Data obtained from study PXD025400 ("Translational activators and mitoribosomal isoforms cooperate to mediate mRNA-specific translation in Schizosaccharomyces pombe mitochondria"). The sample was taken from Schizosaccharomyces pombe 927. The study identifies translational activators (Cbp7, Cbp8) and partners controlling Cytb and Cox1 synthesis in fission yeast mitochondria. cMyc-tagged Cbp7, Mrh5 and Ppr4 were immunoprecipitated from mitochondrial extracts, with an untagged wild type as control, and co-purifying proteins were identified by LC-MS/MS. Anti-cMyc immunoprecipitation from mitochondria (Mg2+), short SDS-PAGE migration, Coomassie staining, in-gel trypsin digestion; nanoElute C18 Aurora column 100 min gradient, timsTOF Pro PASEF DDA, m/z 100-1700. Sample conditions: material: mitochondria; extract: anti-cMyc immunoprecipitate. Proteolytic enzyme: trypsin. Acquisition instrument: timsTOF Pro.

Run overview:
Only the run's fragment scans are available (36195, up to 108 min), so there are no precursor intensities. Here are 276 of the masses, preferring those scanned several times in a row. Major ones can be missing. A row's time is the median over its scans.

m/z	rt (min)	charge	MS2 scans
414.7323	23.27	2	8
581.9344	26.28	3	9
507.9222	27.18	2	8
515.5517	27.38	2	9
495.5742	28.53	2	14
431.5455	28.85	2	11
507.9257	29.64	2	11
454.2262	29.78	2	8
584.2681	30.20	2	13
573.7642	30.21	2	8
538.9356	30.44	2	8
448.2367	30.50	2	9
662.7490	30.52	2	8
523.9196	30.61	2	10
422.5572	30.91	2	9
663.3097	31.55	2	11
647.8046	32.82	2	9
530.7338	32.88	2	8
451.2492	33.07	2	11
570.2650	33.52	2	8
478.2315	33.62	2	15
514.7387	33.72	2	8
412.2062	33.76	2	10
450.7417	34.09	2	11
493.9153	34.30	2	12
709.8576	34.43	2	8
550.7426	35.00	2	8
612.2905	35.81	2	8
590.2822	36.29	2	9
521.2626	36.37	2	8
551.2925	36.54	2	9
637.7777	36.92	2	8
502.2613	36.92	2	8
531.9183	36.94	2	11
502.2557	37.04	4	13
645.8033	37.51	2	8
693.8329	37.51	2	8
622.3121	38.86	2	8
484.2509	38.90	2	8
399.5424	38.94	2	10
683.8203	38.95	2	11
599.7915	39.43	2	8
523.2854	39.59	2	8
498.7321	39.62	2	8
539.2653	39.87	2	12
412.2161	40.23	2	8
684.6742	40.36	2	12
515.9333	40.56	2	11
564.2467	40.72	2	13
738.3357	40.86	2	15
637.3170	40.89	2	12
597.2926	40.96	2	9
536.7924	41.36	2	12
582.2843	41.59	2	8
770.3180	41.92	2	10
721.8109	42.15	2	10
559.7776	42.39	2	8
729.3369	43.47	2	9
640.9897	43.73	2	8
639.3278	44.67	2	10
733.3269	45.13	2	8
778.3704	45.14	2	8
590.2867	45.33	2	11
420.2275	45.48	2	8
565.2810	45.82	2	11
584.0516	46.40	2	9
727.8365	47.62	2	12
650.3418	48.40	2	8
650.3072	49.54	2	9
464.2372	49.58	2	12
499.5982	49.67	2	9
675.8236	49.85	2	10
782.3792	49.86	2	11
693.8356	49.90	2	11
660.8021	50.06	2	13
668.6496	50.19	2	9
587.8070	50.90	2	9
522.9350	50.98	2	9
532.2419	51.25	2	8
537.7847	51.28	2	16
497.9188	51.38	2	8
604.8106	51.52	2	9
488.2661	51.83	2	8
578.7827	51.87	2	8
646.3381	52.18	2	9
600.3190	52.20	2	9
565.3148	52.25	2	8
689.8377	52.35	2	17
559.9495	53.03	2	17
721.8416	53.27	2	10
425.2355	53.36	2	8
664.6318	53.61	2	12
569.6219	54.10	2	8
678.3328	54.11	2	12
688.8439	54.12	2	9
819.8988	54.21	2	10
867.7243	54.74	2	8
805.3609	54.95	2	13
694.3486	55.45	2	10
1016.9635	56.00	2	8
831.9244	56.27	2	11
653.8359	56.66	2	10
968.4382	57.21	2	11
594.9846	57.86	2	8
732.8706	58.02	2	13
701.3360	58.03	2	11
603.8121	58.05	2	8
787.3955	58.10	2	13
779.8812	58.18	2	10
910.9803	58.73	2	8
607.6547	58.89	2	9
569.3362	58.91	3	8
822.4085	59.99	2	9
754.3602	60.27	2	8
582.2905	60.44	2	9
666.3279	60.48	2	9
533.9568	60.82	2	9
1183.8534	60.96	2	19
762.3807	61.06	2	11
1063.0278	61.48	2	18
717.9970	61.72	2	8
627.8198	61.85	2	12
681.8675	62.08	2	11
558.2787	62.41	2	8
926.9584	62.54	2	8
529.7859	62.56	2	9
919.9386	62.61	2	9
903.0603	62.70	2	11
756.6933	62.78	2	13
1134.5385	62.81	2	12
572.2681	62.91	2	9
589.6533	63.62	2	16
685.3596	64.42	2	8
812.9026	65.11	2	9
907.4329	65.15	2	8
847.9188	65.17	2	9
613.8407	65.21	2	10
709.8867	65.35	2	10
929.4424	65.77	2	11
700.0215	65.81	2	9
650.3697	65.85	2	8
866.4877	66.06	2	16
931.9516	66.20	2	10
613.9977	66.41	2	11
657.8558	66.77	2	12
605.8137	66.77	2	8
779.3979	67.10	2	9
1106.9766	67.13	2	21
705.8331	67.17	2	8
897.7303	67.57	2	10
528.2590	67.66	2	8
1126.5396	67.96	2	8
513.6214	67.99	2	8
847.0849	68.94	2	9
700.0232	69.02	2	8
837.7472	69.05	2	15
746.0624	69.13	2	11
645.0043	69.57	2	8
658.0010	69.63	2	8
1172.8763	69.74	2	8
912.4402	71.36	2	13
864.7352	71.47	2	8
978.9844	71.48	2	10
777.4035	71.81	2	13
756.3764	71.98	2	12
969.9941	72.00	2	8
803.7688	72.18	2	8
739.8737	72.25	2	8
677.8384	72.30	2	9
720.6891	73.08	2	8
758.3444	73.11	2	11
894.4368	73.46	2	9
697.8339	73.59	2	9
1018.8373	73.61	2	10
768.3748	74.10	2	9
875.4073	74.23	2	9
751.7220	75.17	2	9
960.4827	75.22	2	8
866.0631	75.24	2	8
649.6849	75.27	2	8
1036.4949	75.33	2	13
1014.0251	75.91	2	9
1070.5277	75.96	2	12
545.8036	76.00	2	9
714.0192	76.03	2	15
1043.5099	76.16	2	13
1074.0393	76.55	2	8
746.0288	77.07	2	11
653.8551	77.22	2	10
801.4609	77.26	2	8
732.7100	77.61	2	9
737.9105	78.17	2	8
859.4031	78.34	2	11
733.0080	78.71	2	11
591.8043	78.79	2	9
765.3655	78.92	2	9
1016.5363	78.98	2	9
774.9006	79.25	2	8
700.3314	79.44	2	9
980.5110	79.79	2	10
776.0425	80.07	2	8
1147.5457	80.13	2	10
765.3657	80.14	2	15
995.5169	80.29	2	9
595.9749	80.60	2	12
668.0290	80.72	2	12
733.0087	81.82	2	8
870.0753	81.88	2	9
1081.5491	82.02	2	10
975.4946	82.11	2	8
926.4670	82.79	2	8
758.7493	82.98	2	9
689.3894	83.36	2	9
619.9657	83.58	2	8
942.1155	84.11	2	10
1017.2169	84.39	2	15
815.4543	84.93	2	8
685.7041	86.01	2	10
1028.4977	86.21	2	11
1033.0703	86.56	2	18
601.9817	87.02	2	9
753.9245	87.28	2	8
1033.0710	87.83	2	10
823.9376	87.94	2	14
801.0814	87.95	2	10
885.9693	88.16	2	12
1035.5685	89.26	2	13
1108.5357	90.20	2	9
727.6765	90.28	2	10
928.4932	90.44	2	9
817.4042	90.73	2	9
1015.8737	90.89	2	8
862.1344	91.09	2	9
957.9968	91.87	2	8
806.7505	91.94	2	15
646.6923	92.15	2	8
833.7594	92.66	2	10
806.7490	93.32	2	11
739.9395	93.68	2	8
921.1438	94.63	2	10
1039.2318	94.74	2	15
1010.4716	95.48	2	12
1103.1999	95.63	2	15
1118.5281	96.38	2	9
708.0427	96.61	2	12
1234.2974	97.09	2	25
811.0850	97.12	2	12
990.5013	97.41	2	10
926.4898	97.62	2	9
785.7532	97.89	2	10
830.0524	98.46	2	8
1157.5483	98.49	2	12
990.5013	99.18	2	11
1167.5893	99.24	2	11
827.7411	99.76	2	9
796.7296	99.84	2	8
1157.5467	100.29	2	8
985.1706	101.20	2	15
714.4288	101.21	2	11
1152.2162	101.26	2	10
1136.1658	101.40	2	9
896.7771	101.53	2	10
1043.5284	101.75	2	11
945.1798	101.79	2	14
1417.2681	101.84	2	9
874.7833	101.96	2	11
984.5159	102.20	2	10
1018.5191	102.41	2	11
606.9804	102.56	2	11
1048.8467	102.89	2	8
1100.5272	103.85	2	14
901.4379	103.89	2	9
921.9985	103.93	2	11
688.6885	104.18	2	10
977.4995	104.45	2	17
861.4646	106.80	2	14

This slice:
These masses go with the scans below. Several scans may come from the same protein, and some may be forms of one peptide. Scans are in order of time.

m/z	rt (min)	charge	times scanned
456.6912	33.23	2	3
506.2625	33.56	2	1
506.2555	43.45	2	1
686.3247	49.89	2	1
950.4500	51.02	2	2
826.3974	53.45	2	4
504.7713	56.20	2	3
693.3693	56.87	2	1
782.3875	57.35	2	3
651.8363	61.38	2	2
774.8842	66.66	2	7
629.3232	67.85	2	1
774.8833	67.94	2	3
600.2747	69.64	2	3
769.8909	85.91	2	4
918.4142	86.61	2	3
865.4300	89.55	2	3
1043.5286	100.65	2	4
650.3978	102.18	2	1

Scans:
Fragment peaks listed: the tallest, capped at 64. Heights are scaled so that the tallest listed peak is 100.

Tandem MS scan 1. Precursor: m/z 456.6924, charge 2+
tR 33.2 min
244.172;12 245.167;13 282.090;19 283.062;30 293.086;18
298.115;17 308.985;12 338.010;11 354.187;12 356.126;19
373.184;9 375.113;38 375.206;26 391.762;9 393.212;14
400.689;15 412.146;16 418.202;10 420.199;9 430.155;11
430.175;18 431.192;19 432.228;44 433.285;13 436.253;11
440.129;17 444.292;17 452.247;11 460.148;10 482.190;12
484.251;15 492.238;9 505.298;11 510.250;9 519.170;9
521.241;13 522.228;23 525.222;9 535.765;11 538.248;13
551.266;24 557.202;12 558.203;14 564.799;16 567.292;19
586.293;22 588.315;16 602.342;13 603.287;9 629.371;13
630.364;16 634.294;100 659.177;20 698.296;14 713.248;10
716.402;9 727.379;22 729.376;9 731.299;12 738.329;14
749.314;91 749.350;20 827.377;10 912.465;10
Ion assignments: 375.21 y(3) +MPK | 432.23 y(4) +G | 634.29 y(6) +SD | 749.31 y(7) +D | 731.30 y(7)-H2O | 375.11 internal-DSDG
Peptide candidates:
- YDSDGMPK [strong]
From: Protein sey1 (sey1, Q9UTE0)

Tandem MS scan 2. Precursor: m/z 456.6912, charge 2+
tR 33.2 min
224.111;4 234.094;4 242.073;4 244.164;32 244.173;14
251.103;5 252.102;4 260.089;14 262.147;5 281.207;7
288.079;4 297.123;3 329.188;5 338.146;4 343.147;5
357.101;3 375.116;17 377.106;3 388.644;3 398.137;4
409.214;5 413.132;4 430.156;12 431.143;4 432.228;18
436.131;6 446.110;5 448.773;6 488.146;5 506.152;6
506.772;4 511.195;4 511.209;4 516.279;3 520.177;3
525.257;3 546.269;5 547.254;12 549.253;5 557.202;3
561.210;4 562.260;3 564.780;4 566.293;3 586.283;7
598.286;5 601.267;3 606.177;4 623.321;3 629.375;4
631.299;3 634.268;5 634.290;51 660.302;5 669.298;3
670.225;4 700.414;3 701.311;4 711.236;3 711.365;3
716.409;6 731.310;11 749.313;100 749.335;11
Same precursor as scan 1 and at about the same time. Shared peaks include scan 1's y(4), y(6) and y(7).
Ion assignments: 244.16 y(2) +PK | 432.23 y(4) +GM | 547.25 y(5) +D | 634.29 y(6) +S | 749.31 y(7) +D | 731.31 y(7)-H2O | 251.10 a(2) | 260.09 internal-SDG | 375.12 internal-DSDG
Peptide candidates:
- YDSDGMPK [very strong]
From: Protein sey1 (sey1, Q9UTE0)

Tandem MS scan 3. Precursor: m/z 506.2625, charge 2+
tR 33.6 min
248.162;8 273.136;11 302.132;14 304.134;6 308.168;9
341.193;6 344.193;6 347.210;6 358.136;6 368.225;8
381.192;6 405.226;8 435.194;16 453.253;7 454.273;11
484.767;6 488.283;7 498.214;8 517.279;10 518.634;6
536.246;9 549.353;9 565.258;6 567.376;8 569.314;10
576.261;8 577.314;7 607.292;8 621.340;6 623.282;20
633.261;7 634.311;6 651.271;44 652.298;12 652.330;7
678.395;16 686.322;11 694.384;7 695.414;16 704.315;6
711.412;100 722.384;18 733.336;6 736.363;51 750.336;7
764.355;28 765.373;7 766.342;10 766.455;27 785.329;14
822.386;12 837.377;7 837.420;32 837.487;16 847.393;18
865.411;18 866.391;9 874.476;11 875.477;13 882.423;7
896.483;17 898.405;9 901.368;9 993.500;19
Ion assignments: 248.16 y(2) +TK | 577.31 y(5) +ESL | 896.48 y(7) +YR | 435.19 b(3) +DYR | 651.27 b(5) +ES | 764.36 b(6) +L | 865.41 b(7) +T | 633.26 b(5)-H2O | 847.39 b(7)-H2O | 736.36 a(6)
Peptide candidates:
- DYRESLTK [very strong]
From: Protein sey1 (sey1, Q9UTE0)
Probable second peptide in the scan: SSAAQILGHK (2+, m/z 506.28): 341.19 y(3) | 454.27 y(4) | 695.41 y(6) | 766.46 y(7) | 837.49 y(8)

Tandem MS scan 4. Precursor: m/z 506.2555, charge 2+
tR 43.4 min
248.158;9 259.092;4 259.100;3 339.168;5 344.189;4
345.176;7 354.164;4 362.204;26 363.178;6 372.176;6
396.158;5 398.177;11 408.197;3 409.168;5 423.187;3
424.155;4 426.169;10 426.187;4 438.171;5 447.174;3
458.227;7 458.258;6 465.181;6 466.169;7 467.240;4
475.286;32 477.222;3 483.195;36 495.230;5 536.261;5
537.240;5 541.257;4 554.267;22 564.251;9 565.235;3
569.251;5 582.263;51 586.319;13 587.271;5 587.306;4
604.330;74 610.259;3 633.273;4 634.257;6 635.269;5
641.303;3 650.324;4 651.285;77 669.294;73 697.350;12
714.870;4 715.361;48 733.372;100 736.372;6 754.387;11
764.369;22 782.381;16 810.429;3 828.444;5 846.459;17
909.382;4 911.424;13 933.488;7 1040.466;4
Same precursor as scan 3, but 10 min later. The peaks in common include scan 3's b(5), b(6) and y(2).
Ion assignments: 248.16 y(2) +TK | 564.25 b(4) | 651.29 b(5) +S | 764.37 b(6) +L | 633.27 b(5)-H2O | 634.26 b(5)-NH3
Peptide candidates:
- DYRESLTK [moderate]
From: Protein sey1 (sey1, Q9UTE0), if the peptide is right

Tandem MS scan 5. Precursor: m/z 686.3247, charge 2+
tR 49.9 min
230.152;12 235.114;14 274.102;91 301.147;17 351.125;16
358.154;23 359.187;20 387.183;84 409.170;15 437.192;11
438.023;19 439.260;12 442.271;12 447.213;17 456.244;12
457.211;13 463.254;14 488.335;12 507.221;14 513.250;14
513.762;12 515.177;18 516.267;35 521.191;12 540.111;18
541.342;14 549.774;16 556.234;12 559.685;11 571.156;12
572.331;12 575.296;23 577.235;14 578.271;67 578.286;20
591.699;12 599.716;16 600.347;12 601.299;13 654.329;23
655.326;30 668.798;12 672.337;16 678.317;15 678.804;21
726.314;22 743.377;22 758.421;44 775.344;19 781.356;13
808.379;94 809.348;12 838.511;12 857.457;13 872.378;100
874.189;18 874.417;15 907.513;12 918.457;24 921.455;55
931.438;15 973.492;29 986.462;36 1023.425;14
Ion assignments: 578.27 y(4) | 872.38 y(6) +FM[Oxidation] | 549.77 y(8)(2+) +LI | 274.10 b(3) +SAD | 387.18 b(4) +L | 808.38 y(6)-CH4SO | 921.46 y(7)-CH4SO
Peptide candidates:
- SADLIFM[Oxidation]DC[Carbamidomethyl]KR [strong]
From: Protein sey1 (sey1, Q9UTE0)

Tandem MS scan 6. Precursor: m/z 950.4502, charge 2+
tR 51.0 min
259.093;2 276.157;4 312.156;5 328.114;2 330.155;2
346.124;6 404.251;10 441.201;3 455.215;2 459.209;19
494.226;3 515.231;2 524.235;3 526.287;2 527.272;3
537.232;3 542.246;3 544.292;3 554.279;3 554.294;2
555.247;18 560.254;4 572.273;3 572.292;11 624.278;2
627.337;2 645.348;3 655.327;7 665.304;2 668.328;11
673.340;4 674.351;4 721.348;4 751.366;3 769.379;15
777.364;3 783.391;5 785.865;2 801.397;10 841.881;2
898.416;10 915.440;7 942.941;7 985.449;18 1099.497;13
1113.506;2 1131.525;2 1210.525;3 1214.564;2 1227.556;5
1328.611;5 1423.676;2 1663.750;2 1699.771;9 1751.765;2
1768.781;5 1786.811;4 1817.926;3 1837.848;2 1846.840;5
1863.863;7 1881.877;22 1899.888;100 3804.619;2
Ion assignments: 276.16 y(2) +EK | 404.25 y(3) +K | 555.25 y(4) +C[Trioxidation] | 668.33 y(5) +L | 769.38 y(6) +T | 898.42 y(7) +E | 985.45 y(8) +S | 1099.50 y(9) +N | 1227.56 y(10) +Q | 1328.61 y(11) +T | 721.35 y(12)(2+) +L | 785.87 y(13)(2+) +E | 1699.77 y(14) +E | 1786.81 y(15) +S | 459.21 b(4) | 572.29 b(5) +L | 673.34 b(6) +T | 801.40 b(7) +Q | 915.44 b(8) +N | 1131.53 b(10) +SE | 537.23 y(4)-H2O | 751.37 y(6)-H2O | 1210.53 y(10)-NH3 | 1423.68 y(12)-H2O | 777.36 y(13)-NH3(2+) | 841.88 y(14)-NH3(2+) | 1768.78 y(15)-H2O | 312.16 b(3)-H2O | 441.20 b(4)-H2O | 554.28 b(5)-H2O | 655.33 b(6)-H2O | 783.39 b(7)-H2O | 1113.51 b(10)-H2O | 1214.56 b(11)-H2O | 645.35 a(6) | 1899.89 precursor | 259.09 internal-EE | 328.11 internal-SEE-H2O | 346.12 internal-SEE | 494.23 internal-TLC[Trioxidation]K
Peptide candidates:
- LSEELTQNSETLC[Trioxidation]KEK [strong]
From: Protein sey1 (sey1, Q9UTE0)

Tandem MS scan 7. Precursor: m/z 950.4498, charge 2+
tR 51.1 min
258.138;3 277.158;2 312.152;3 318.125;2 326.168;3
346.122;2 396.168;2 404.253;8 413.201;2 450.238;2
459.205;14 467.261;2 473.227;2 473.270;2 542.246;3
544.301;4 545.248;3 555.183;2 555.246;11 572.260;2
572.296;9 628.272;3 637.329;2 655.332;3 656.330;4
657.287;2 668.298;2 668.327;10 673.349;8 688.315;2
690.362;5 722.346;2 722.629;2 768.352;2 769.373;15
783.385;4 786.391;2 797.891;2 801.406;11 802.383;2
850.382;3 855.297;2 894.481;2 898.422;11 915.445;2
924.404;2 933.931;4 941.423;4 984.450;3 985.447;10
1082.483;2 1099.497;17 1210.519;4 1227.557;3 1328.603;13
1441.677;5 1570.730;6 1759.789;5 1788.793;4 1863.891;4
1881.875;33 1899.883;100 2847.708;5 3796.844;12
The same precursor as scan 6 and at about the same time. Recurring here: that scan's y(4), y(5), y(6), y(7), y(8), y(9), y(10) and y(11).
Ion assignments: 404.25 y(3) +KEK | 555.25 y(4) +C[Trioxidation] | 668.33 y(5) +L | 769.37 y(6) +T | 898.42 y(7) +E | 985.45 y(8) +S | 1099.50 y(9) +N | 1227.56 y(10) +Q | 1328.60 y(11) +T | 1441.68 y(12) +L | 1570.73 y(13) +E | 850.38 y(14)(2+) +E | 459.21 b(4) | 572.30 b(5) +L | 673.35 b(6) +T | 801.41 b(7) +Q | 915.45 b(8) +N | 1082.48 y(9)-NH3 | 1210.52 y(10)-NH3 | 312.15 b(3)-H2O | 655.33 b(6)-H2O | 783.39 b(7)-H2O | 984.45 b(9)-H2O | 544.30 a(5) | 941.42 precursor-H2O(2+) | 1899.88 precursor | 473.23 internal-EELT
Peptide candidates:
- LSEELTQNSETLC[Trioxidation]KEK [strong]
From: Protein sey1 (sey1, Q9UTE0)

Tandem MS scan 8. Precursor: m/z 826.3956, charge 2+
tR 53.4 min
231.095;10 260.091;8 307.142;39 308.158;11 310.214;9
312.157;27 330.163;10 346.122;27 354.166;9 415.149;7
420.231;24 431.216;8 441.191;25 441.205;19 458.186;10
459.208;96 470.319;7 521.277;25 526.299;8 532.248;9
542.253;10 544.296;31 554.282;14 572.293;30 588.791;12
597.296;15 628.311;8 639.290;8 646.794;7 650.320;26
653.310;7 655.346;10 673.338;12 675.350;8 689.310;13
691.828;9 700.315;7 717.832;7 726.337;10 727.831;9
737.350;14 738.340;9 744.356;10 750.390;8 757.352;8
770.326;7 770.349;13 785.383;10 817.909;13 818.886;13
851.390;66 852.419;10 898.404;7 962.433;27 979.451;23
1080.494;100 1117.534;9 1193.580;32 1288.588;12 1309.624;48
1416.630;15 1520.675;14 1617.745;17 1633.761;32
Compared with scan 7, the neutral mass is about 248.11 Da lighter. Recurring here: scan 7's b(4), b(5) and b(6). Shifted by that mass: that scan's y(4) to 307.14 (y(2) here), y(6) to 521.28 (y(4) here), y(7) to 650.32 (y(5) here), y(8) to 737.35 (y(6) here), y(9) to 851.39 (y(7) here).
Ion assignments: 307.14 y(2) +C[Carbamidomethyl]K | 420.23 y(3) +L | 521.28 y(4) +T | 650.32 y(5) +E | 737.35 y(6) +S | 851.39 y(7) +N | 979.45 y(8) +Q | 1080.49 y(9) +T | 1193.58 y(10) +L | 597.30 y(10)(2+) | 726.34 y(12)(2+) +EE | 330.16 b(3) +LSE | 459.21 b(4) +E | 572.29 b(5) +L | 673.34 b(6) +T | 962.43 y(8)-NH3 | 532.25 y(9)-NH3(2+) | 588.79 y(10)-NH3(2+) | 653.31 y(11)-NH3(2+) | 717.83 y(12)-NH3(2+) | 1520.68 y(13)-H2O | 312.16 b(3)-H2O | 441.19 b(4)-H2O | 554.28 b(5)-H2O | 898.40 b(8)-NH3 | 431.22 a(4) | 544.30 a(5) | 231.10 internal-ET | 346.12 internal-SEE
Peptide candidates:
- LSEELTQNSETLC[Carbamidomethyl]K [very strong]
From: Protein sey1 (sey1, Q9UTE0)

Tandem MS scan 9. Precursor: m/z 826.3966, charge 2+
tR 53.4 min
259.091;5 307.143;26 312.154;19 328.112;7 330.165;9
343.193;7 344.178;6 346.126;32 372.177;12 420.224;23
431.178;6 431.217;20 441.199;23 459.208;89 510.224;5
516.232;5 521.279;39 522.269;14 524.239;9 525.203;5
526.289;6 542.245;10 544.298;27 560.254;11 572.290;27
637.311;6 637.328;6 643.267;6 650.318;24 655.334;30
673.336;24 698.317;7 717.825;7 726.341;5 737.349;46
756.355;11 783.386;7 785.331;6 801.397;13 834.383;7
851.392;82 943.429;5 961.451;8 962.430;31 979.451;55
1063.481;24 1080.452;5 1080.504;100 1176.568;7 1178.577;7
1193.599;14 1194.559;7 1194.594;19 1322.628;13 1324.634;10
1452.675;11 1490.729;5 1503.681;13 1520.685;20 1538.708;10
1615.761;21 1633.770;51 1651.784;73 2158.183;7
Same precursor as scan 8 and at about the same time. Recurring here: scan 8's y(4), y(5), y(6), y(7), y(8), y(9), y(10) and y(12)(2+).
Ion assignments: 307.14 y(2) +C[Carbamidomethyl]K | 420.22 y(3) +L | 521.28 y(4) +T | 650.32 y(5) +E | 737.35 y(6) +S | 851.39 y(7) +N | 979.45 y(8) +Q | 1080.50 y(9) +T | 1193.60 y(10) +L | 1322.63 y(11) +E | 726.34 y(12)(2+) +E | 1538.71 y(13) +S | 330.17 b(3) +LSE | 459.21 b(4) +E | 572.29 b(5) +L | 673.34 b(6) +T | 801.40 b(7) +Q | 961.45 y(8)-H2O | 962.43 y(8)-NH3 | 1063.48 y(9)-NH3 | 1176.57 y(10)-NH3 | 717.83 y(12)-NH3(2+) | 1520.69 y(13)-H2O | 312.15 b(3)-H2O | 441.20 b(4)-H2O | 655.33 b(6)-H2O | 783.39 b(7)-H2O | 544.30 a(5) | 1651.78 precursor | 259.09 internal-EE | 328.11 internal-SEE-H2O | 346.13 internal-SEE | 372.18 internal-EEL | 1194.59 y(10) M+1
Peptide candidates:
- LSEELTQNSETLC[Carbamidomethyl]K [very strong]
From: Protein sey1 (sey1, Q9UTE0)

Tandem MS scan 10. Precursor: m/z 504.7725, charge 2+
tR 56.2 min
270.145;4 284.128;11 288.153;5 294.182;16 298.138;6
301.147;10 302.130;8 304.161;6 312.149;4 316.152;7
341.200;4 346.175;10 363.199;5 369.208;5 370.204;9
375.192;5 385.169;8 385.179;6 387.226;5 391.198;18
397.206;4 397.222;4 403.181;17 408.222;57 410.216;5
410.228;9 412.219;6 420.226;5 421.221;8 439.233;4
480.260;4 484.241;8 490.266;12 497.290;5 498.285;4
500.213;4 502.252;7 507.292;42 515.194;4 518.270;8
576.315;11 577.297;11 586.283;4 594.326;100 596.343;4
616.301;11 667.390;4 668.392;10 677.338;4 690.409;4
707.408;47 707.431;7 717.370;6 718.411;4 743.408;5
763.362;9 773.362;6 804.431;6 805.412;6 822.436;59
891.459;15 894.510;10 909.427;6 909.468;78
Ion assignments: 294.18 y(2) +FK | 408.22 y(3) +N | 507.29 y(4) +V | 594.33 y(5) +S | 707.41 y(6) +I | 822.44 y(7) +D | 909.47 y(8) +S | 302.13 b(3) +VSD | 502.25 b(5) +IS | 391.20 y(3)-NH3 | 490.27 y(4)-NH3 | 576.32 y(5)-H2O | 577.30 y(5)-NH3 | 804.43 y(7)-H2O | 805.41 y(7)-NH3 | 891.46 y(8)-H2O | 284.13 b(3)-H2O | 397.21 b(4)-H2O | 484.24 b(5)-H2O | 298.14 internal-SDI-H2O | 316.15 internal-SDI | 403.18 internal-SDIS
Peptide candidates:
- VSDISVNFK [very strong]
From: Protein sey1 (sey1, Q9UTE0)

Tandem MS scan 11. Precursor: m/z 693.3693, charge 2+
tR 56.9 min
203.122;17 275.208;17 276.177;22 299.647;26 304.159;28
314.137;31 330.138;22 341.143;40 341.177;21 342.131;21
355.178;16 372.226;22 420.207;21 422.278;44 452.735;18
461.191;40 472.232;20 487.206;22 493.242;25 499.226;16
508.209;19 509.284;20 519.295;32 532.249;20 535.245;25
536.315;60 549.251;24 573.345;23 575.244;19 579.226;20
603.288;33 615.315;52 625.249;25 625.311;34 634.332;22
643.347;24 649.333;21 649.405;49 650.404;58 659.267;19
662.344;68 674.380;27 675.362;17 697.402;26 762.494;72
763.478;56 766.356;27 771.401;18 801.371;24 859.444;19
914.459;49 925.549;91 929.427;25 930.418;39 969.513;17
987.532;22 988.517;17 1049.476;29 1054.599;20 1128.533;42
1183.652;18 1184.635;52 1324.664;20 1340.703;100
Ion assignments: 275.21 y(2) +KK | 422.28 y(3) +F | 536.32 y(4) +N | 649.41 y(5) +I | 762.49 y(6) +I | 925.55 y(7) +Y | 1054.60 y(8) +E | 1183.65 y(9) +E | 461.19 b(4) | 519.30 y(4)-NH3 | 634.33 y(10)-NH3(2+) | 314.14 b(3)-H2O | 535.25 internal-EEYI
Peptide candidates:
- TTEEYIINFKK [very strong]
From: Protein sey1 (sey1, Q9UTE0)

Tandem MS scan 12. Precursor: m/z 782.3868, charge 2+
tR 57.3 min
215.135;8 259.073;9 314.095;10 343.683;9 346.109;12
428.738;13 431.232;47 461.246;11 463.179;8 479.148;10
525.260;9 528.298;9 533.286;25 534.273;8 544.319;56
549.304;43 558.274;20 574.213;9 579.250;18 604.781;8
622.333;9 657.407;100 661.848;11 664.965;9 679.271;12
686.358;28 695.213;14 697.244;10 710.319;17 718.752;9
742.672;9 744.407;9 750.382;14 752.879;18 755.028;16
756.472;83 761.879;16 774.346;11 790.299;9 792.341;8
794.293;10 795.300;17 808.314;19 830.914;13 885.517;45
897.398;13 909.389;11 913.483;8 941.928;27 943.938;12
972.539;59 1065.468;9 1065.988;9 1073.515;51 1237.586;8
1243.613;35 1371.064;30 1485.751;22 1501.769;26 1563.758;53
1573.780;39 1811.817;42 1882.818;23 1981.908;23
Ion assignments: 431.23 y(3) +QQR | 544.32 y(4) +L | 657.41 y(5) +L | 756.47 y(6) +V | 885.52 y(7) +E | 972.54 y(8) +S | 679.27 b(6) | 808.31 b(7) +E | 574.21 b(5)-H2O | 790.30 b(7)-H2O | 479.15 internal-DSEM[Oxidation]
Peptide candidates:
- IDSEM[Oxidation]SEVLLQQR [very strong]
From: Protein sey1 (sey1, Q9UTE0)

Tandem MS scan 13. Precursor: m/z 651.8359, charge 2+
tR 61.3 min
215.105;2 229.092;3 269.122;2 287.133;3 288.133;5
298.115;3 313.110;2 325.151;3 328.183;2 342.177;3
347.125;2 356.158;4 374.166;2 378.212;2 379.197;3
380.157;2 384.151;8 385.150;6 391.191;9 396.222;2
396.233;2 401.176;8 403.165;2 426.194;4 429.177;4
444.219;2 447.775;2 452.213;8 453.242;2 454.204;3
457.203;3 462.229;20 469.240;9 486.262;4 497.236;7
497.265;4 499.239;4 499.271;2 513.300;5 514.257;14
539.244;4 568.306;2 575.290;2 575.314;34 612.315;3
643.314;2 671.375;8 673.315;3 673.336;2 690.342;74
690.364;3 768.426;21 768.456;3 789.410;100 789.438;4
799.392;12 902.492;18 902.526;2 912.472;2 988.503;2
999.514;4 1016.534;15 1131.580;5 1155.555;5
Ion assignments: 391.19 y(3) +TDR | 462.23 y(4) +A | 575.31 y(5) +L | 690.34 y(6) +D | 789.41 y(7) +V | 902.49 y(8) +L | 1016.53 y(9) +N | 287.13 b(3) +ATN | 401.18 b(4) +N | 514.26 b(5) +L | 912.47 b(9) | 374.17 y(3)-NH3 | 444.22 y(4)-H2O | 673.32 y(6)-NH3 | 999.51 y(9)-NH3 | 269.12 b(3)-H2O | 384.15 b(4)-NH3 | 497.24 b(5)-NH3 | 486.26 a(5) | 643.31 precursor-NH3(2+) | 229.09 internal-NN | 328.18 internal-LVD | 342.18 internal-NNL
Peptide candidates:
- ATNNLVDLATDR [very strong]
From: Protein sey1 (sey1, Q9UTE0)

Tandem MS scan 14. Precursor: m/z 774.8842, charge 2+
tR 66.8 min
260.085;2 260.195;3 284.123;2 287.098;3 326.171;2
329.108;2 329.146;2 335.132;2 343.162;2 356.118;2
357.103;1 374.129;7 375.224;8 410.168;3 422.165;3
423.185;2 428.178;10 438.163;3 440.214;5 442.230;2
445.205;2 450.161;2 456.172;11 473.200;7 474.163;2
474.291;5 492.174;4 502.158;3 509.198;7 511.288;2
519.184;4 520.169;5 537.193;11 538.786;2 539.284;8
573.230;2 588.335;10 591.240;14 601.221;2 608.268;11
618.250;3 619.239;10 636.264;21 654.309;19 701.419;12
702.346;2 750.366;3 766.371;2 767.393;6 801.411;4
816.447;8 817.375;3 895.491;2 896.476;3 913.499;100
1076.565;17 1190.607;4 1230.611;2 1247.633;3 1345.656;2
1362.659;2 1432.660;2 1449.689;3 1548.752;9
Ion assignments: 260.20 y(2) +IK | 375.22 y(3) +D | 474.29 y(4) +V | 588.34 y(5) +N | 701.42 y(6) +L | 816.45 y(7) +D | 913.50 y(8) +P | 1076.57 y(9) +Y | 538.79 y(9)(2+) | 1190.61 y(10) +N | 1247.63 y(11) +G | 1362.66 y(12) +D | 1449.69 y(13) +S | 473.20 b(5) | 636.26 b(6) +Y | 895.49 y(8)-H2O | 896.48 y(8)-NH3 | 1230.61 y(11)-NH3 | 1432.66 y(13)-NH3 | 284.12 b(3)-H2O | 456.17 b(5)-NH3 | 618.25 b(6)-H2O | 619.24 b(6)-NH3 | 445.21 a(5) | 608.27 a(6) | 766.37 precursor-NH3(2+) | 1548.75 precursor | 287.10 internal-DGN | 326.17 internal-PDL | 329.15 internal-NVD | 343.16 internal-DLN | 374.13 internal-SDGN | 440.21 internal-PDLN | 442.23 internal-DLNV | 450.16 internal-DGNY | 539.28 internal-PDLNV | 654.31 internal-PDLNVD
Peptide candidates:
- VSDGNYPDLNVDIK [very strong]
From: Protein sey1 (sey1, Q9UTE0)

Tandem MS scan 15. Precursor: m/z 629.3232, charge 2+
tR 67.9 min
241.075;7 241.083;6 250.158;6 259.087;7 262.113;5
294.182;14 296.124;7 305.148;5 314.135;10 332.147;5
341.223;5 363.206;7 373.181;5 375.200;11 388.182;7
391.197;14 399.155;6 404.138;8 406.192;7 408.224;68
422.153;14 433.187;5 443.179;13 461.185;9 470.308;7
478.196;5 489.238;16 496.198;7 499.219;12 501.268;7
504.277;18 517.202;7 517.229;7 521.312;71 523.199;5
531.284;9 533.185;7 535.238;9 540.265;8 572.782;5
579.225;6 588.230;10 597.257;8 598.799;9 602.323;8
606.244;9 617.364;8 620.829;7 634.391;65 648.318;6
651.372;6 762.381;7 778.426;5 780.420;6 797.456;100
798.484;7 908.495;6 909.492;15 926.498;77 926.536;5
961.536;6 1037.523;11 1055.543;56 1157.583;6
Against scan 11, this peptide measures about 128.09 Da lighter. Recurring here: scan 11's b(4). Moved by the same mass: that scan's y(3) to 294.18 (y(2) here), y(4) to 408.22 (y(3) here), y(5) to 521.31 (y(4) here), y(6) to 634.39 (y(5) here), y(7) to 797.46 (y(6) here).
Ion assignments: 294.18 y(2) +FK | 408.22 y(3) +N | 521.31 y(4) +I | 634.39 y(5) +I | 797.46 y(6) +Y | 926.50 y(7) +E | 1055.54 y(8) +E | 332.15 b(3) +TTE | 461.19 b(4) +E | 391.20 y(3)-NH3 | 504.28 y(4)-NH3 | 617.36 y(5)-NH3 | 780.42 y(6)-NH3 | 908.50 y(7)-H2O | 1037.52 y(8)-H2O | 314.14 b(3)-H2O | 443.18 b(4)-H2O | 606.24 b(5)-H2O | 535.24 internal-EEYI
Peptide candidates:
- TTEEYIINFK [very strong]
From: Protein sey1 (sey1, Q9UTE0)

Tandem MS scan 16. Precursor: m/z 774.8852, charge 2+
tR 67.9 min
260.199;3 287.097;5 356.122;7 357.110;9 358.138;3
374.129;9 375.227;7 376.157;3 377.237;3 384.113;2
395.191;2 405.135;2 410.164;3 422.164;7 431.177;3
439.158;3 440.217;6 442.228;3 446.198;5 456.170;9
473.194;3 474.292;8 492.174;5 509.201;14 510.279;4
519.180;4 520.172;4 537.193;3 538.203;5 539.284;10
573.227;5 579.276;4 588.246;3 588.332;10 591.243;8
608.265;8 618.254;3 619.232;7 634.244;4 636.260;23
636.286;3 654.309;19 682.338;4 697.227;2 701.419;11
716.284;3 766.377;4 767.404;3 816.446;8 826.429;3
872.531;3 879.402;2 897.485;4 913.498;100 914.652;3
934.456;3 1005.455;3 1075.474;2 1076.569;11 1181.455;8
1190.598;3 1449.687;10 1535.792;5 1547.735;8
Same precursor as scan 14. The peaks in common include that scan's y(4), y(5), y(6), y(7), y(8), y(9), y(10) and y(13).
Ion assignments: 260.20 y(2) +IK | 375.23 y(3) +D | 474.29 y(4) +V | 588.33 y(5) +N | 701.42 y(6) +L | 816.45 y(7) +D | 913.50 y(8) +P | 1076.57 y(9) +Y | 1190.60 y(10) +N | 1449.69 y(13) +SDG | 473.19 b(5) | 636.26 b(6) +Y | 1075.47 b(10) | 456.17 b(5)-NH3 | 618.25 b(6)-H2O | 619.23 b(6)-NH3 | 716.28 b(7)-NH3 | 608.27 a(6) | 766.38 precursor-NH3(2+) | 287.10 internal-DGN | 374.13 internal-SDGN | 440.22 internal-PDLN | 442.23 internal-DLNV | 539.28 internal-PDLNV | 654.31 internal-PDLNVD
Peptide candidates:
- VSDGNYPDLNVDIK [very strong]
From: Protein sey1 (sey1, Q9UTE0)

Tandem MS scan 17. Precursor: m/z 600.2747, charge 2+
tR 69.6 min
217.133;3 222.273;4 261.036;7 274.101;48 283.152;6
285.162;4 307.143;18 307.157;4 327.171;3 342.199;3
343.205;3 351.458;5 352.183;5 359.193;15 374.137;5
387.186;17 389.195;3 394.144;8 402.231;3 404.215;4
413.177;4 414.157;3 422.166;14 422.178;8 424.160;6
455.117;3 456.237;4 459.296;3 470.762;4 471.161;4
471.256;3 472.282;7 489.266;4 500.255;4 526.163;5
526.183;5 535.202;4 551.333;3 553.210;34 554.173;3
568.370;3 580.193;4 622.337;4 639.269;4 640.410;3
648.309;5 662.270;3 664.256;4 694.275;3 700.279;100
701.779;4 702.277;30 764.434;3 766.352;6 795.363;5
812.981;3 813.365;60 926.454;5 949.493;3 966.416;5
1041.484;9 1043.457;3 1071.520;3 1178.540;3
Against scan 5, this peptide measures about 172.10 Da lighter. The peaks in common include scan 5's b(3) and b(4). Shifted by that mass: that scan's y(6) to 700.28 (y(5) here).
Ion assignments: 307.14 y(2) +C[Carbamidomethyl]K | 422.17 y(3) +D | 553.21 y(4) +M | 700.28 y(5) +F | 813.37 y(6) +I | 926.45 y(7) +L | 1041.48 y(8) +D | 274.10 b(3) +SAD | 387.19 b(4) +L | 535.20 y(4)-H2O | 795.36 y(6)-H2O | 359.19 a(4) | 342.20 internal-DLI | 394.14 internal-FMD | 489.27 internal-DLIF | 554.17 internal-FMDC[Carbamidomethyl]
Peptide candidates:
- SADLIFMDC[Carbamidomethyl]K [very strong]
From: Protein sey1 (sey1, Q9UTE0)

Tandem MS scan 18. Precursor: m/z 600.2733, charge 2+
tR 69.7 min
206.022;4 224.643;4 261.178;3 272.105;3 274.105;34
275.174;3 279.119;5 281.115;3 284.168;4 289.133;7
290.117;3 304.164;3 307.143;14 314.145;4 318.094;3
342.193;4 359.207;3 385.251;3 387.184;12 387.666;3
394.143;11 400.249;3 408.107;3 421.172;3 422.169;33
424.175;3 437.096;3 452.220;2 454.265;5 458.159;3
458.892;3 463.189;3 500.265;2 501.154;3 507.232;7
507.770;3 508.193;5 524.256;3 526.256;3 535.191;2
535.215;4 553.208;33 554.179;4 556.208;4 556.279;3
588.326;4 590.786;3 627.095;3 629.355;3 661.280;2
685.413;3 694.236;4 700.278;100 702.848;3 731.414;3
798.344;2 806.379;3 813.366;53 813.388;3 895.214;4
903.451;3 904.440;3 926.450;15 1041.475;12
The same precursor as scan 17 and at about the same time. Shared peaks include scan 17's b(4), y(2), y(3), y(4), y(5), y(6), y(7) and y(8).
Ion assignments: 307.14 y(2) +C[Carbamidomethyl]K | 422.17 y(3) +D | 553.21 y(4) +M | 700.28 y(5) +F | 813.37 y(6) +I | 926.45 y(7) +L | 1041.48 y(8) +D | 274.11 b(3) +SAD | 387.18 b(4) +L | 500.27 b(5) +I | 289.13 y(2)-H2O | 290.12 y(2)-NH3 | 535.19 y(4)-H2O | 394.14 internal-FMD
Peptide candidates:
- SADLIFMDC[Carbamidomethyl]K [very strong]
From: Protein sey1 (sey1, Q9UTE0)

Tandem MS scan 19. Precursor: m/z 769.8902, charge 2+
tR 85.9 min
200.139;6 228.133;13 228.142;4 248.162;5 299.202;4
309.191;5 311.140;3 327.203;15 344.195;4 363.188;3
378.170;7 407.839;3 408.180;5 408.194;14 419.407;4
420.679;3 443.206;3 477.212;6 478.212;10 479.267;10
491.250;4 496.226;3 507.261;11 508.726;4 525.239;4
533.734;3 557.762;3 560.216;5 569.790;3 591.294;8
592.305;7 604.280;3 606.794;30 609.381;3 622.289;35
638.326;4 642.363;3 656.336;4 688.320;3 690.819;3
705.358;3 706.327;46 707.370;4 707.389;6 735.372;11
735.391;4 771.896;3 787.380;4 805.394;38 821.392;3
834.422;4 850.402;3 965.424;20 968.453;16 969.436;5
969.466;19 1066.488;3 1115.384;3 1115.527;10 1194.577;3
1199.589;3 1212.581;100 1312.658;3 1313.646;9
Ion assignments: 248.16 y(2) +TK | 363.19 y(3) +D | 478.21 y(4) +D | 591.29 y(5) +I | 706.33 y(6) +D | 805.39 y(7) +V | 968.45 y(8) +Y | 1115.53 y(9) +F | 1212.58 y(10) +P | 606.79 y(10)(2+) | 656.34 y(11)(2+) +V | 228.13 b(2) +NI | 327.20 b(3) +V | 688.32 y(6)-H2O | 787.38 y(7)-H2O | 1194.58 y(10)-H2O | 309.19 b(3)-H2O | 200.14 a(2) | 311.14 internal-FY | 344.20 internal-VPF | 408.19 internal-PFY | 491.25 internal-YVDI | 507.26 internal-VPFY | 525.24 internal-FYVD | 622.29 internal-PFYVD | 735.37 internal-PFYVDI
Peptide candidates:
- NIVPFYVDIDDTK [very strong]
From: Protein sey1 (sey1, Q9UTE0)

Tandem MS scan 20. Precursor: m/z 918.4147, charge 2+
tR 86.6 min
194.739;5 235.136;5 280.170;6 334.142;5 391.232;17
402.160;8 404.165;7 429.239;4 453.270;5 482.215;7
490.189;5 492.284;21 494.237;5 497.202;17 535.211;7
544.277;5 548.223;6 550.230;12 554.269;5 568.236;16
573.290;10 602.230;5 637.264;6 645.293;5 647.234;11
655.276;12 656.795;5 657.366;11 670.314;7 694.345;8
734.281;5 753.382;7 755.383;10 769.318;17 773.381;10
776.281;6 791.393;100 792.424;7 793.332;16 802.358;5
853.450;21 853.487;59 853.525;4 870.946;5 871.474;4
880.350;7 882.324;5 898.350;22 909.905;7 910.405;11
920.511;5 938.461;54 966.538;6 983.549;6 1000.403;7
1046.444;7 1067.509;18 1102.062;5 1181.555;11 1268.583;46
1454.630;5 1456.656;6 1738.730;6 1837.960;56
Ion assignments: 391.23 y(3) +PFK | 492.28 y(4) +T | 694.35 y(6) +SD | 791.39 y(7) +P | 938.46 y(8) +F | 1067.51 y(9) +E | 1181.56 y(10) +N | 1268.58 y(11) +S | 670.31 y(12)(2+) +A | 1454.63 y(13) +D | 497.20 b(4) | 568.24 b(5) +A | 655.28 b(6) +S | 769.32 b(7) +N | 898.35 b(8) +E | 773.38 y(7)-H2O | 550.23 b(5)-H2O | 637.26 b(6)-H2O | 880.35 b(8)-H2O | 909.91 precursor-NH3(2+) | 334.14 internal-FDA | 402.16 internal-ASNE | 645.29 internal-PSDTPF | 910.41 precursor-NH3(2+) M+1
Peptide candidates:
- SFFDASNEFPSDTPFK [very strong]
From: Protein sey1 (sey1, Q9UTE0)

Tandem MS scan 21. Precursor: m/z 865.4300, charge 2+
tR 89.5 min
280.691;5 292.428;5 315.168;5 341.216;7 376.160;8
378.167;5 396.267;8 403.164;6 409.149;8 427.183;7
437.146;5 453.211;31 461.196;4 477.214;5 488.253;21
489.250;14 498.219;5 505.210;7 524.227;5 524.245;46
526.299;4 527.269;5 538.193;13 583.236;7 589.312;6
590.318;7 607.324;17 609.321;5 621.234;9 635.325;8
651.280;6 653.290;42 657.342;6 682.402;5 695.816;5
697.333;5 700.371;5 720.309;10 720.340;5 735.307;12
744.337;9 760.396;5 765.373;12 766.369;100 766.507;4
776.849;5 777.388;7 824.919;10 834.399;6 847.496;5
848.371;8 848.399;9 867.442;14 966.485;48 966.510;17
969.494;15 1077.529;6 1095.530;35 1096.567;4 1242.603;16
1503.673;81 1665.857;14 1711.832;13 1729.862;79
Ion assignments: 453.21 y(3) +YDR | 524.25 y(4) +A | 653.29 y(5) +E | 766.37 y(6) +I | 966.49 y(8) +TV | 1095.53 y(9) +E | 1242.60 y(10) +F | 1503.67 y(12) +NM[Oxidation] | 341.22 b(3) +LLN | 488.25 b(4) +M[Oxidation] | 635.33 b(5) +F | 1077.53 y(9)-H2O | 848.40 b(7)-NH3 | 607.32 a(5) | 378.17 internal-FET | 538.19 internal-NM[Oxidation]FE
Peptide candidates:
- LLNM[Oxidation]FETVIEAYDR [very strong]
From: Protein sey1 (sey1, Q9UTE0)

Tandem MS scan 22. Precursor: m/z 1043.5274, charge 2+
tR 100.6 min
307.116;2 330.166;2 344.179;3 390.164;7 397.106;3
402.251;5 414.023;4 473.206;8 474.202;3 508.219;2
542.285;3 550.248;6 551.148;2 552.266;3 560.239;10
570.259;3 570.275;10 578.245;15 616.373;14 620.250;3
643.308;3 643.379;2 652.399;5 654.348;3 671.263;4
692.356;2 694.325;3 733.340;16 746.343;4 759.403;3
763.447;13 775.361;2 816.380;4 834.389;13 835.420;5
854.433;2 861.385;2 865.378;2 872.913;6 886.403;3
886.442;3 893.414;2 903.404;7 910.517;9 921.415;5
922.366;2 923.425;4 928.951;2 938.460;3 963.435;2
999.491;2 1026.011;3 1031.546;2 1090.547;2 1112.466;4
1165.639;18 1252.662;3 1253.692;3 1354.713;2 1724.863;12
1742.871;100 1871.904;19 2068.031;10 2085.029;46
Ion assignments: 402.25 y(3) +LNR | 616.37 y(5) +TI | 763.45 y(6) +F | 910.52 y(7) +F | 1165.64 y(10) +PAS | 1252.66 y(11) +S | 1742.87 y(15) | 1871.90 y(16) +E | 344.18 b(3) +TLE | 570.28 b(5) +PE | 733.34 b(6) +Y | 834.39 b(7) +T | 921.42 b(8) +S | 1724.86 y(15)-H2O | 552.27 b(5)-H2O | 816.38 b(7)-H2O | 903.40 b(8)-H2O | 542.29 a(5) | 390.16 internal-PEY | 578.25 internal-PEYTS
Peptide candidates:
- TLEPEYTSPASFFTILNR [very strong]
From: Protein sey1 (sey1, Q9UTE0)

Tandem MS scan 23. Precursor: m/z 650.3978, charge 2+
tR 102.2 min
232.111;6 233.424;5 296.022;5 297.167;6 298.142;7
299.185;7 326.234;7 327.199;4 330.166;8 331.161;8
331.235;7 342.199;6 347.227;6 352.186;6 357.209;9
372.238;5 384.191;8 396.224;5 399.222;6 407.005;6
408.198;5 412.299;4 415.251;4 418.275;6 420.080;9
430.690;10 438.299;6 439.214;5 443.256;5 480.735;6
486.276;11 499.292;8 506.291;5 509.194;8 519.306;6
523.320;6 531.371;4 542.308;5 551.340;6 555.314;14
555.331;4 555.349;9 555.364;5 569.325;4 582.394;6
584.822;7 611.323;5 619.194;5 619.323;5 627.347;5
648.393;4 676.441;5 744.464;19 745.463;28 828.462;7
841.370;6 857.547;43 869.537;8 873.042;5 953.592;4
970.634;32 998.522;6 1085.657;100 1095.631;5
Ion assignments: 347.23 y(3) +SIK | 744.46 y(7) | 857.55 y(8) +I | 970.63 y(9) +L | 1085.66 y(10) +D | 330.17 b(3) +TLD | 443.26 b(4) +L
Peptide candidates:
- TLDLINVLASIK [strong]
From: Protein sey1 (sey1, Q9UTE0)

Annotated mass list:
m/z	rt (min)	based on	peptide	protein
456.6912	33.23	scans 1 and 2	YDSDGMPK	sey1
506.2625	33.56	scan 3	DYRESLTK	sey1
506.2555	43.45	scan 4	DYRESLTK (uncertain)	sey1, if the peptide is right
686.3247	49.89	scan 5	SADLIFM[Oxidation]DC[Carbamidomethyl]KR	sey1
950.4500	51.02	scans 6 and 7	LSEELTQNSETLC[Trioxidation]KEK	sey1
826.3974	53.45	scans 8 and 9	LSEELTQNSETLC[Carbamidomethyl]K	sey1
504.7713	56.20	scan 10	VSDISVNFK	sey1
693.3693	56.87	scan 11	TTEEYIINFKK	sey1
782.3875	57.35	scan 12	IDSEM[Oxidation]SEVLLQQR	sey1
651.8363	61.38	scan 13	ATNNLVDLATDR	sey1
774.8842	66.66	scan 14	VSDGNYPDLNVDIK	sey1
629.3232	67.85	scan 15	TTEEYIINFK	sey1
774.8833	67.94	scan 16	VSDGNYPDLNVDIK	sey1
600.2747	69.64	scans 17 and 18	SADLIFMDC[Carbamidomethyl]K	sey1
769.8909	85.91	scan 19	NIVPFYVDIDDTK	sey1
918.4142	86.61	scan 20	SFFDASNEFPSDTPFK	sey1
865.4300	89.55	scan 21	LLNM[Oxidation]FETVIEAYDR	sey1
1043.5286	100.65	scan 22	TLEPEYTSPASFFTILNR	sey1
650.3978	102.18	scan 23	TLDLINVLASIK	sey1

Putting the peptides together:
- Scans 1, 2, 3, 5, 6, 7, 8, 9, 10, 11, 12, 13, 14, 15, 16, 17, 18, 19, 20, 21, 22 and 23: 17 peptides of Protein sey1 (sey1, Q9UTE0). These scans cover residues 326-339, 382-397, 434-449, 501-524, 534-546, 557-564, 575-626, 629-637, 639-649 and 713-724 of its 762 residues. Scan 4 may belong here too.